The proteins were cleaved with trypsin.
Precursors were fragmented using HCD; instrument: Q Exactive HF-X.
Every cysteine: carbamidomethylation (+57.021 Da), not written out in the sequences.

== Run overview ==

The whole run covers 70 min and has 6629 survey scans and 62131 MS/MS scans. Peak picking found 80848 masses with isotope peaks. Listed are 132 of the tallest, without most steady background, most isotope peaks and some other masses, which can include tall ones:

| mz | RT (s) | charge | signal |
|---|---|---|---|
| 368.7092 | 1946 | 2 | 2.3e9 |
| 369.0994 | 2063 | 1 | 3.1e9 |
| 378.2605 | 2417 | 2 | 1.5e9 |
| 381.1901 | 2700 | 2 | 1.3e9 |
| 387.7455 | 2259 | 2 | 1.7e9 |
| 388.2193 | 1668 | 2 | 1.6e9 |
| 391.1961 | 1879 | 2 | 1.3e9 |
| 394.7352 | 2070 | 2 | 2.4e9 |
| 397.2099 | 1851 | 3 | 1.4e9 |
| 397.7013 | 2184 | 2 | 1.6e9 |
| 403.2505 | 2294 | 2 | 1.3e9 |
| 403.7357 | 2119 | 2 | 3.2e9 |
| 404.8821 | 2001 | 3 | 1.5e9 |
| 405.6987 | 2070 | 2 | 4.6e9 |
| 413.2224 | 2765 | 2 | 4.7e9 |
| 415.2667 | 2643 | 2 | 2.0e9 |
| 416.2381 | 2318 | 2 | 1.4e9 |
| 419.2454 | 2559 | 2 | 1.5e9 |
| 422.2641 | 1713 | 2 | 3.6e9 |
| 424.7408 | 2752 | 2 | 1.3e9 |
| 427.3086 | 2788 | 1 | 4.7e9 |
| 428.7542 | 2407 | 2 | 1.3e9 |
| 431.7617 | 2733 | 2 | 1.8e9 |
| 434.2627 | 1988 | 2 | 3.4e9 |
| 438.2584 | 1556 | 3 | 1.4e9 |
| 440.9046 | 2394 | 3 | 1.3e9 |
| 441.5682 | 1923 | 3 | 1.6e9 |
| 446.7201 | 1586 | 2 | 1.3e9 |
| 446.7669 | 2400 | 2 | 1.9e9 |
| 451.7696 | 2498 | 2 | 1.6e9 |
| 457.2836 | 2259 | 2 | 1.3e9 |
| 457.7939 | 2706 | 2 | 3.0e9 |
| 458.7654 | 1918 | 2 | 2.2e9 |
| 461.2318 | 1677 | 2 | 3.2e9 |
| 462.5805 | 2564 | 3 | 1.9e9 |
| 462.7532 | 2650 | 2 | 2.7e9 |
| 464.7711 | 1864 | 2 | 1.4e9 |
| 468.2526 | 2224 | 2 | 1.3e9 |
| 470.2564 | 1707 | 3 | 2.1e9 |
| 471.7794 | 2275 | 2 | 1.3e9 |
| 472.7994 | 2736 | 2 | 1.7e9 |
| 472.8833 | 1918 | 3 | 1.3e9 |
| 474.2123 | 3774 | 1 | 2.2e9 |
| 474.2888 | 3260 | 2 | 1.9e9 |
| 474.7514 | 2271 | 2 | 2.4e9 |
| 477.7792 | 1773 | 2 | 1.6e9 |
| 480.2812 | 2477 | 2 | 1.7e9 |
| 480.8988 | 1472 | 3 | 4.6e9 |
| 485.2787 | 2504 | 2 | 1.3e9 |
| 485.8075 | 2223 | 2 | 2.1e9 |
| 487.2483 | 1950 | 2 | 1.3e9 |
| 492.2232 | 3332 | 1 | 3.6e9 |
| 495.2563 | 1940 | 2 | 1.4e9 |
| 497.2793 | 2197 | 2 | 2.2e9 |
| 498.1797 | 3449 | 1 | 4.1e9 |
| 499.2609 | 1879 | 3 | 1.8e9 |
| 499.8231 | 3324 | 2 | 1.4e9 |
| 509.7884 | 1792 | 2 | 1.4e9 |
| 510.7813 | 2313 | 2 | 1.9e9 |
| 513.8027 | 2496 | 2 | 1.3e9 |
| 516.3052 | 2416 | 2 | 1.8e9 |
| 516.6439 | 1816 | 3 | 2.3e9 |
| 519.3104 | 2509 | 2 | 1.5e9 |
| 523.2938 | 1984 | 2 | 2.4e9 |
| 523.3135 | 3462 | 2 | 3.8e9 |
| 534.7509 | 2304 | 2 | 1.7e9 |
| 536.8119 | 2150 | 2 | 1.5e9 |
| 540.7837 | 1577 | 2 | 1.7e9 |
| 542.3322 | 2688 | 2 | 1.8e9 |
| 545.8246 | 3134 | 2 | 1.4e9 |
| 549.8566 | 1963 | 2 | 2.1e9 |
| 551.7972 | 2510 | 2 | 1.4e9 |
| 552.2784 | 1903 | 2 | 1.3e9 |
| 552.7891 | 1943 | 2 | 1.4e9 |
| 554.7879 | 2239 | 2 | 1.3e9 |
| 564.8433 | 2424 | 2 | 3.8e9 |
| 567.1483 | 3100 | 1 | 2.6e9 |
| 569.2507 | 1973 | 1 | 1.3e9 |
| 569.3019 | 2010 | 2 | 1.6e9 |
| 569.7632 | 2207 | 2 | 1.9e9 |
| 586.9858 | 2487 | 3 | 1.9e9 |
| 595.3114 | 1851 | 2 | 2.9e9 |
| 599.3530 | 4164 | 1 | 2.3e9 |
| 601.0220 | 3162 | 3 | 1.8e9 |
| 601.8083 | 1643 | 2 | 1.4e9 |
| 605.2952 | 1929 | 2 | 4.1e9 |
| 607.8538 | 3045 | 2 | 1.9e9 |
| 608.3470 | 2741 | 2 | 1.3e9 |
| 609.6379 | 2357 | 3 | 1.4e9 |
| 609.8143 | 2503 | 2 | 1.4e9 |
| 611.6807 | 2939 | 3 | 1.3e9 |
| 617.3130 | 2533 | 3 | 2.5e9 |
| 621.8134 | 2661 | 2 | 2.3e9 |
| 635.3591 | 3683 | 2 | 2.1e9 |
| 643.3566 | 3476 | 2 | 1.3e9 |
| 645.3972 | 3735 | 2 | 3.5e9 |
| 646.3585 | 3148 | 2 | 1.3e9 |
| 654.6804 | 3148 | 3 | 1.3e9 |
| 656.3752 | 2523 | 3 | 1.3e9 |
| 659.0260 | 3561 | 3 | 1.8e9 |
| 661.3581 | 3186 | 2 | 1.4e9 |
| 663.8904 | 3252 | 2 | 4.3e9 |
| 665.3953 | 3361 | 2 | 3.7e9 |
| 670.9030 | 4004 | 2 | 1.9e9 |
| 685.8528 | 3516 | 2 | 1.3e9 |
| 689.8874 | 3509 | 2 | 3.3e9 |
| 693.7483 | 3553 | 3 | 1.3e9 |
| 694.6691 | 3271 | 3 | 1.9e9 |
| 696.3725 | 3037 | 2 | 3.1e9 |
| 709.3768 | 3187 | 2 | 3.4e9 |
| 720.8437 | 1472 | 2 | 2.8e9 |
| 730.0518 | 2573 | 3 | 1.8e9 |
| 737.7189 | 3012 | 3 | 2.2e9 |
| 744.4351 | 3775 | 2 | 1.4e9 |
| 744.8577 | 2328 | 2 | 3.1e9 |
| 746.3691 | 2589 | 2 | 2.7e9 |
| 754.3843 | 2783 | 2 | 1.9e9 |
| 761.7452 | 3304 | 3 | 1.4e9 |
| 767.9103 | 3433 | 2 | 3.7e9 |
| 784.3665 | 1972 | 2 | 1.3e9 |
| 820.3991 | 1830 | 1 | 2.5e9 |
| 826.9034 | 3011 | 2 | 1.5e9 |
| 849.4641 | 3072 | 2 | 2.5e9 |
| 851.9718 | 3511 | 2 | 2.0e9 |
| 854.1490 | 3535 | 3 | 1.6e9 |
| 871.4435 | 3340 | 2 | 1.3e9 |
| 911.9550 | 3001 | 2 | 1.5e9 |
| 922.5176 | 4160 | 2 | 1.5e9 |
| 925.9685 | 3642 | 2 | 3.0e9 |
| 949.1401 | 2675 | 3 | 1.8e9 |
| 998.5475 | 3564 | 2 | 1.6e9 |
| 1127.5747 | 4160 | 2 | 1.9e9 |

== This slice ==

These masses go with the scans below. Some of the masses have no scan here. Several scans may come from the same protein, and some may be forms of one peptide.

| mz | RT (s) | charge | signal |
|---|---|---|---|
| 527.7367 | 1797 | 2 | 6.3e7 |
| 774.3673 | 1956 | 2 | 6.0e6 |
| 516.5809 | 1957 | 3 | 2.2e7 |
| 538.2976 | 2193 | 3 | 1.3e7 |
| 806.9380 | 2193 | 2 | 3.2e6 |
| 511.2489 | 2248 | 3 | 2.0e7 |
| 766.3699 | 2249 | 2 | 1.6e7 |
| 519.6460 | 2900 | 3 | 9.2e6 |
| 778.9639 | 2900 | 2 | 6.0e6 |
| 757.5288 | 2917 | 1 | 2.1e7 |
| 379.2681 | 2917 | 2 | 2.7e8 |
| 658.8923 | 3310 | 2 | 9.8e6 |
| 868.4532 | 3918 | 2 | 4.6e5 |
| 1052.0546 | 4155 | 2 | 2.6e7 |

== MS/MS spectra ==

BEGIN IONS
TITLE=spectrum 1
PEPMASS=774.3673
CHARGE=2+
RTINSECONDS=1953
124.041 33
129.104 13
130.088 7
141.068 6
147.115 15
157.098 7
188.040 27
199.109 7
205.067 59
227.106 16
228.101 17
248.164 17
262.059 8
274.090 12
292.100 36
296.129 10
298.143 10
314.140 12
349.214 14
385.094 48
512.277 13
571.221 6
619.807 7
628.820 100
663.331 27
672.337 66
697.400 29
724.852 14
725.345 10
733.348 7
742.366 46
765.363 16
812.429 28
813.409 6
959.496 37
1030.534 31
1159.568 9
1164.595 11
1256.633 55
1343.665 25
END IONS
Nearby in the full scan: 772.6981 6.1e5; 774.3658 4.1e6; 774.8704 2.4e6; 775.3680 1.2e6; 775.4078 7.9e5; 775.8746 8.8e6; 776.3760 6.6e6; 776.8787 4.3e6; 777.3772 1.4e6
Peak identities: 147.115 y1 +K, 248.164 y2 +T, 349.214 y3 +T, 512.277 y4 +Y, 697.400 y6 +GK, 812.429 y7 +D, 959.496 y8 +F, 1030.534 y9 +A, 1256.633 y11 +PE, 628.820 y11 2+, 1343.665 y12 +S, 672.337 y12 2+, 205.067 b2 +GM(+15.99), 292.100 b3 +S, 129.104 y1-H2O, 130.088 y1-NH3, 663.331 y12-H2O 2+, 141.068 b2-CH4SO, 228.101 b3-CH4SO, 274.090 b3-H2O, 571.221 b6-H2O, 742.366 precursor-CH4SO 2+, 765.363 precursor-H2O 2+, 199.109 int PE-CO, 227.106 int PE, 296.129 int SPE-H2O, 298.143 int PEA, 314.140 int SPE
Proposed sequence: GM(+15.99)SPEAFDGKYTTK
Conf.: 99%

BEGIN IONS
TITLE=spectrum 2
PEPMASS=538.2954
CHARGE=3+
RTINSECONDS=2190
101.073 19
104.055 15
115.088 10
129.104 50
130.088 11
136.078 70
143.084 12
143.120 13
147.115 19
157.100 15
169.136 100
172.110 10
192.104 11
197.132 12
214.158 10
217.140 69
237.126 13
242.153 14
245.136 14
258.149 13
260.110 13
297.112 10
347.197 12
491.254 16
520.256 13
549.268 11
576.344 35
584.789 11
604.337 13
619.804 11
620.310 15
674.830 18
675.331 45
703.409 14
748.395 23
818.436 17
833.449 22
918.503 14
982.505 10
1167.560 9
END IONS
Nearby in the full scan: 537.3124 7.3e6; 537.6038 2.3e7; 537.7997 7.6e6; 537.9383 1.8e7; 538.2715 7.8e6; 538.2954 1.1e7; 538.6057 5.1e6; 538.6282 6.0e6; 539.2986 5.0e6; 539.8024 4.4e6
Peak identities: 147.115 y1 +K, 576.344 y5, 130.088 y1-NH3, 258.149 y2-NH3, 237.126 a2, 136.078 immonium Y
Proposed sequence: YTTKTEEAISTLQK
Conf.: 60%
Runners-up: other (40%)

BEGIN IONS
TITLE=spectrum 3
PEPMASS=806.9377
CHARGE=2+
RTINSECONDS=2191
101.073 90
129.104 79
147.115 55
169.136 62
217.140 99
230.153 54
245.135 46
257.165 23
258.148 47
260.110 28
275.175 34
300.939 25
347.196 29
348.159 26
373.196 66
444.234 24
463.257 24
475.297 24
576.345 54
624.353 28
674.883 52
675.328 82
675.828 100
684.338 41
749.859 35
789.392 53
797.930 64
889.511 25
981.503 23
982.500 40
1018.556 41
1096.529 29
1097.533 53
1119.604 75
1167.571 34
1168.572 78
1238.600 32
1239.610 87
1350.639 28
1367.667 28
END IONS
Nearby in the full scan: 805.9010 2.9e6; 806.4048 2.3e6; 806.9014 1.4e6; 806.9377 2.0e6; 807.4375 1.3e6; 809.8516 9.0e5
Peak identities: 147.115 y1 +K, 275.175 y2 +Q, 576.345 y5 +STL, 889.511 y8 +EAI, 1018.556 y9 +E, 1119.604 y10 +T, 624.353 y11 2+ +K, 674.883 y12 2+ +T, 129.104 y1-H2O, 257.165 y2-H2O, 258.148 y2-NH3, 348.159 b3-H2O, 797.930 precursor-H2O 2+, 101.073 immonium Q
Proposed sequence: YTTKTEEAISTLQK
Conf.: 99%
Apparently also in the isolation window: LMQAADYDVEKAEK (2+, m/z 805.90): 245.135 b2, 347.196 y3, 373.196 b3, 444.234 b4, 475.297 y4, 981.503 y8, 1096.529 y9, 1167.571 y10, 1238.600 y11

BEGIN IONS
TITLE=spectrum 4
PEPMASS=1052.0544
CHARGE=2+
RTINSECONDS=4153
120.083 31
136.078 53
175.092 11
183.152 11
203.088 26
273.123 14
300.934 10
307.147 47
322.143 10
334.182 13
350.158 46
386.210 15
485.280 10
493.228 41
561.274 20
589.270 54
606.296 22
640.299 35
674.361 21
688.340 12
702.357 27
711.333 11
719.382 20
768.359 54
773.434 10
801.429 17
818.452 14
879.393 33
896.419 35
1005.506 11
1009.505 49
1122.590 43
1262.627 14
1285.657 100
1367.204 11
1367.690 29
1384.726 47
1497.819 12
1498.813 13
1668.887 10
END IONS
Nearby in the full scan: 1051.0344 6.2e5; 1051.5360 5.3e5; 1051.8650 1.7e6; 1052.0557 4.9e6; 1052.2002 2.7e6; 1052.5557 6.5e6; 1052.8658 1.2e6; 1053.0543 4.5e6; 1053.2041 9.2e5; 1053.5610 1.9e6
Peak identities: 307.147 y2 +CK, 493.228 y3 +W, 640.299 y4 +F, 711.333 y5 +A, 768.359 y6 +G, 896.419 y7 +Q, 1009.505 y8 +I, 1122.590 y9 +L, 1285.657 y10 +Y, 1384.726 y11 +V, 1497.819 y12 +L, 1668.887 y14 +GN, 334.182 b3 +IGY, 606.296 b6 +TGN, 719.382 b7 +L, 818.452 b8 +V, 879.393 y7-NH3, 1367.690 y11-NH3, 589.270 b6-NH3, 702.357 b7-NH3, 801.429 b8-NH3, 273.123 int TGN, 322.143 int GYT, 386.210 int TGNL, 120.083 immonium F, 136.078 immonium Y, 1498.813 y12 iso1
Proposed sequence: IGYTGNLVYLIQGAFWCK
Conf.: 99%

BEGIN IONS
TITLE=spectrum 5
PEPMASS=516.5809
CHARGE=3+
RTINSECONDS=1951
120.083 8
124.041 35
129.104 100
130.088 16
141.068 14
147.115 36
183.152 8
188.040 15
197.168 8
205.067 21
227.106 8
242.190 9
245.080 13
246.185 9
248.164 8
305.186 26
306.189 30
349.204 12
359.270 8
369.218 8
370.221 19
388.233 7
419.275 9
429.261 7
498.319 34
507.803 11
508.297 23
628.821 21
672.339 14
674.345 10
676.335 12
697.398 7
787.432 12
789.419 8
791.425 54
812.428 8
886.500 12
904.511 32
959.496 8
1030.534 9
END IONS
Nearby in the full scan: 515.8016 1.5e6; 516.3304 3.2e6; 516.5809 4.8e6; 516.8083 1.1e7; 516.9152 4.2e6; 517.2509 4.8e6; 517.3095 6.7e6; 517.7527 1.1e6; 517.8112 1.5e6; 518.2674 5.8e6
The same neutral mass as scan 1, in a different charge state and at about the same time. The peaks in common include that scan's y1, y2, y6, y7, y8, y9, y11 2+ and y12 2+.
Peak identities: 147.115 y1 +K, 248.164 y2 +T, 697.398 y6, 349.204 y6 2+, 812.428 y7 +D, 959.496 y8 +F, 1030.534 y9 +A, 628.821 y11 2+ +PE, 672.339 y12 2+ +S, 205.067 b2 +GM(+15.99), 129.104 y1-H2O, 130.088 y1-NH3, 141.068 b2-CH4SO, 120.083 immonium F
Proposed sequence: GM(+15.99)SPEAFDGKYTTK
Conf.: 99%
Apparently also in the isolation window: KLTESDIVK (2+, m/z 516.81): 242.190 b2, 246.185 y2, 359.270 y3, 674.345 b6, 787.432 b7, 791.425 y7, 886.500 b8, 904.511 y8

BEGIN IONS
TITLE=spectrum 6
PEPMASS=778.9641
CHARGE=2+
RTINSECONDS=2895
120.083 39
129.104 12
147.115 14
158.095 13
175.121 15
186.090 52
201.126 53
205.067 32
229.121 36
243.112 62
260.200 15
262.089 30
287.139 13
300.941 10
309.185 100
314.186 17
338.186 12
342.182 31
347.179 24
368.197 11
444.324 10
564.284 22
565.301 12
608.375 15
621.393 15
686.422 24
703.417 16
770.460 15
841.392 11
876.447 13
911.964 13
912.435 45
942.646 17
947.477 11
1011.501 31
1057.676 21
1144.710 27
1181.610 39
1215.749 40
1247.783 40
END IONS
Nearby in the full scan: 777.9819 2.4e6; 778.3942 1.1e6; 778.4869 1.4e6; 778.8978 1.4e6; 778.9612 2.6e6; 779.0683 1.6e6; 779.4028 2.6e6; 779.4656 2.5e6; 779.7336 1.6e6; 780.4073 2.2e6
Peak identities: 147.115 y1 +K, 260.200 y2 +L, 444.324 y4 +AL, 942.646 y9, 1057.676 y10 +N(+0.98), 1144.710 y11 +S, 1215.749 y12 +A, 608.375 y12 2+, 686.422 y14 2+ +GV, 186.090 b2 +NA, 243.112 b3 +G, 342.182 b4 +V, 129.104 y1-H2O, 158.095 a2, 314.186 a4
Proposed sequence: NAGVASN(+0.98)GKLTVALLK
Conf.: 99%

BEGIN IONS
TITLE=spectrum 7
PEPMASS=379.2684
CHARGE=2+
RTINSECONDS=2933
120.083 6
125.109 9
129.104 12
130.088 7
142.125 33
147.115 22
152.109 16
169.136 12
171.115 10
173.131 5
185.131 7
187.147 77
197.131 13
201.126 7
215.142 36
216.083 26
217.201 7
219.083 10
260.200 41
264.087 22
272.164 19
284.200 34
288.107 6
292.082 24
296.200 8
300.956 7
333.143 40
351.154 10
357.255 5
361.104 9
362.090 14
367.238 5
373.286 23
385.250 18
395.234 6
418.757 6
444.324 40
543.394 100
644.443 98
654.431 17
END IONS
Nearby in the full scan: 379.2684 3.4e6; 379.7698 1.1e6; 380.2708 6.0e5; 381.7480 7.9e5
Compared with scan 6, this peptide measures about 799.39 Da lighter. The peaks in common include that scan's y1, y2 and y4.
Peak identities: 147.115 y1 +K, 260.200 y2 +L, 373.286 y3 +L, 444.324 y4 +A, 543.394 y5 +V, 644.443 y6 +T, 215.142 b2 +LT, 385.250 b4 +VA, 129.104 y1-H2O, 130.088 y1-NH3, 197.131 b2-H2O, 296.200 b3-H2O, 367.238 b4-H2O, 187.147 a2, 357.255 a4, 171.115 int VA, 173.131 int TV-CO, 185.131 int AL, 201.126 int TV, 272.164 int TVA, 284.200 int VAL
Proposed sequence: LTVALLK
Conf.: 99%

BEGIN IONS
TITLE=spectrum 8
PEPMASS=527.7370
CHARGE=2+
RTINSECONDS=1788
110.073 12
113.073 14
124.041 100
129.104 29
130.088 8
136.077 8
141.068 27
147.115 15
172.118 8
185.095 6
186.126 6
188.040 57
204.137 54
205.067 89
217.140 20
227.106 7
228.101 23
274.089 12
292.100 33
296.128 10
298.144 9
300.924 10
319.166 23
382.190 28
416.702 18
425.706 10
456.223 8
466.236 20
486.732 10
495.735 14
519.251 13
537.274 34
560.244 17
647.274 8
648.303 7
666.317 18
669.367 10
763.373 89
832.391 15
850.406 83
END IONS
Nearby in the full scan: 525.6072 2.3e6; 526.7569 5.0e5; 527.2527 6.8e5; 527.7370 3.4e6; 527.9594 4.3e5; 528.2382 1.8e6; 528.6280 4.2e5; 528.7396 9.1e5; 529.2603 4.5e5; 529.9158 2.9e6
Compared with scan 1, this peptide measures about 493.26 Da lighter. Recurring here: that scan's b2, b3 and y1. Moved by the same mass: scan 1's y6 to 204.137 (y2 here), y7 to 319.166 (y3 here), y8 to 466.236 (y4 here), y9 to 537.274 (y5 here), y11 to 763.373 (y7 here).
Peak identities: 147.115 y1 +K, 204.137 y2 +G, 319.166 y3 +D, 466.236 y4 +F, 537.274 y5 +A, 666.317 y6 +E, 763.373 y7 +P, 382.190 y7 2+, 850.406 y8 +S, 425.706 y8 2+, 205.067 b2 +GM(+15.99), 292.100 b3 +S, 129.104 y1-H2O, 130.088 y1-NH3, 186.126 y2-H2O, 648.303 y6-H2O, 832.391 y8-H2O, 416.702 y8-H2O 2+, 141.068 b2-CH4SO, 228.101 b3-CH4SO, 274.089 b3-H2O, 495.735 precursor-CH4SO 2+, 185.095 int SP, 227.106 int PE, 298.144 int PEA, 560.244 int PEAFD
Proposed sequence: GM(+15.99)SPEAFDGK
Conf.: 99%

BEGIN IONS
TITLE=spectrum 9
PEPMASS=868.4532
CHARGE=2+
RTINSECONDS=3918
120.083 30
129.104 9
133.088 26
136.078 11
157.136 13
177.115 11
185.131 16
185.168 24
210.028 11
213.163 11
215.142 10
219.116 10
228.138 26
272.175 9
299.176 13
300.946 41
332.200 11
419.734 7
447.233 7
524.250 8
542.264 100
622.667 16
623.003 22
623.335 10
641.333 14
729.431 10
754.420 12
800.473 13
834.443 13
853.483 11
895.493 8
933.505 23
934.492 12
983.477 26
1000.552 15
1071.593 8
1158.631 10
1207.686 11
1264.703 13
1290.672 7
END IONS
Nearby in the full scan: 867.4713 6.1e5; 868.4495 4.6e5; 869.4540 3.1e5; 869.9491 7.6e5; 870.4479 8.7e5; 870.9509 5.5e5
Peak identities: 542.264 y6, 641.333 y7 +V, 754.420 y8 +L, 853.483 y9 +V, 1000.552 y10 +F, 1071.593 y11 +A, 1158.631 y12 +S, 185.131 b2 +AL, 332.200 b3 +F, 447.233 b4 +D, 129.104 y1-H2O, 524.250 y6-H2O, 157.136 a2, 120.083 immonium F
Proposed sequence: ALFDMSAFVLVPGGD(-18.01)SK
Conf.: 55%
Runners-up: ALFDMSAFVLVPGGDS(-18.01)K (30%); other (15%)
Positional isomers that this scan does not fully resolve.

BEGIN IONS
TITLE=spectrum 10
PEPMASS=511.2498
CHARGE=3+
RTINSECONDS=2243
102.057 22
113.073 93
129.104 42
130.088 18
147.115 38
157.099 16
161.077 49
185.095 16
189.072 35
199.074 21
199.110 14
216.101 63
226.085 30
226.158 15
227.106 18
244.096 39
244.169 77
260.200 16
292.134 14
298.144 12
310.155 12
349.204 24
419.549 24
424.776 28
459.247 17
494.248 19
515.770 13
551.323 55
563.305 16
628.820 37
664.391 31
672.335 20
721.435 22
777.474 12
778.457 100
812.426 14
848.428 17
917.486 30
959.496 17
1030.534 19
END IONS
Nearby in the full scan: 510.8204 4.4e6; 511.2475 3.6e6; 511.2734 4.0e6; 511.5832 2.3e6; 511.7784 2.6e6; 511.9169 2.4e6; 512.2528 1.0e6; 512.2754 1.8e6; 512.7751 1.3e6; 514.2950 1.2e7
Compared with scan 1, this peptide measures about 15.99 Da lighter. The peaks in common include scan 1's y1, y7, y8, y9, y11 2+ and y12 2+. Shifted by that mass: scan 1's b2 to 189.072.
Peak identities: 147.115 y1 +K, 349.204 y6 2+, 812.426 y7 +D, 959.496 y8 +F, 1030.534 y9 +A, 515.770 y9 2+, 628.820 y11 2+ +PE, 419.549 y11 3+, 672.335 y12 2+ +S, 189.072 b2 +GM, 129.104 y1-H2O, 130.088 y1-NH3, 161.077 a2, 298.144 int PEA, 102.057 immonium E
Proposed sequence: GMSPEAFDGKYTTK
Conf.: 99%

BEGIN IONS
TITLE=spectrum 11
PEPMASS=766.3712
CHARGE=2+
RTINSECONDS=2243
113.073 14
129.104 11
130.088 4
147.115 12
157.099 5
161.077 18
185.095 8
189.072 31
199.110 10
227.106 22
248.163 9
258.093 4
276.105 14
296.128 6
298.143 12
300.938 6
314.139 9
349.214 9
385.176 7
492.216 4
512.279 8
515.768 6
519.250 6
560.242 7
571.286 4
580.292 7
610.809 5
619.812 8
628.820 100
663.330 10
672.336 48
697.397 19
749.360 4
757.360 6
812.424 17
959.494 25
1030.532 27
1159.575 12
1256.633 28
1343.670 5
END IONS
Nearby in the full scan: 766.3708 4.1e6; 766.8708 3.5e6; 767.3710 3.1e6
Same neutral mass as scan 10, at another charge and at about the same time. Recurring here: that scan's b2, y1, y7, y8, y9, y9 2+, y11 2+ and y12 2+.
Peak identities: 147.115 y1 +K, 248.163 y2 +T, 349.214 y3 +T, 512.279 y4 +Y, 697.397 y6 +GK, 812.424 y7 +D, 959.494 y8 +F, 1030.532 y9 +A, 515.768 y9 2+, 1159.575 y10 +E, 580.292 y10 2+, 1256.633 y11 +P, 628.820 y11 2+, 1343.670 y12 +S, 672.336 y12 2+, 189.072 b2 +GM, 276.105 b3 +S, 129.104 y1-H2O, 130.088 y1-NH3, 571.286 y10-H2O 2+, 619.812 y11-H2O 2+, 663.330 y12-H2O 2+, 258.093 b3-H2O, 161.077 a2, 757.360 precursor-H2O 2+, 157.099 int SP-CO, 185.095 int SP, 199.110 int PE-CO, 227.106 int PE, 296.128 int SPE-H2O, 298.143 int PEA, 314.139 int SPE, 385.176 int SPEA, 560.242 int PEAFD
Proposed sequence: GMSPEAFDGKYTTK
Conf.: 99%

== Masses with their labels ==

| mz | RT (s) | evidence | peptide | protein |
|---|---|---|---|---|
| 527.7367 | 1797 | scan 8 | GM(+15.99)SPEAFDGK | Peptidoglycan binding-like domain-containing protein (A0A1Z5AWZ8) |
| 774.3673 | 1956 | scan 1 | GM(+15.99)SPEAFDGKYTTK | Peptidoglycan binding-like domain-containing protein (A0A1Z5AWZ8) |
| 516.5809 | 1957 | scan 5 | GM(+15.99)SPEAFDGKYTTK | Peptidoglycan binding-like domain-containing protein (A0A1Z5AWZ8) |
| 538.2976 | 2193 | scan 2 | YTTKTEEAISTLQK (uncertain) | Peptidoglycan binding-like domain-containing protein (A0A1Z5AWZ8), if the peptide is right |
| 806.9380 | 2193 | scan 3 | YTTKTEEAISTLQK | Peptidoglycan binding-like domain-containing protein (A0A1Z5AWZ8) |
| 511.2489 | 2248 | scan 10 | GMSPEAFDGKYTTK | Peptidoglycan binding-like domain-containing protein (A0A1Z5AWZ8) |
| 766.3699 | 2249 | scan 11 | GMSPEAFDGKYTTK | Peptidoglycan binding-like domain-containing protein (A0A1Z5AWZ8) |
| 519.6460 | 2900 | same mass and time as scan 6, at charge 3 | NAGVASN(+0.98)GKLTVALLK | Peptidoglycan binding-like domain-containing protein (A0A1Z5AWZ8) |
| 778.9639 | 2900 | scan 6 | NAGVASN(+0.98)GKLTVALLK | Peptidoglycan binding-like domain-containing protein (A0A1Z5AWZ8) |
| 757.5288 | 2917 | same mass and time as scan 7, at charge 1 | LTVALLK | Peptidoglycan binding-like domain-containing protein (A0A1Z5AWZ8) |
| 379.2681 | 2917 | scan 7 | LTVALLK | Peptidoglycan binding-like domain-containing protein (A0A1Z5AWZ8) |
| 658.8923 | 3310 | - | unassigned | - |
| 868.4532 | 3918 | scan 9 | ALFDMSAFVLVPGGD(-18.01)SK (site uncertain) | Peptidoglycan binding-like domain-containing protein (A0A1Z5AWZ8) |
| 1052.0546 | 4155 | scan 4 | IGYTGNLVYLIQGAFWCK | Peptidoglycan binding-like domain-containing protein (A0A1Z5AWZ8) |

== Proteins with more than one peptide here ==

- Scans 1, 3, 4, 5, 6, 7, 8, 9, 10 and 11: 7 peptides of Peptidoglycan binding-like domain-containing protein (BN424_mp0034, A0A1Z5AWZ8). These scans cover residues 6-80 of its 177 residues. Scan 2 may belong here too.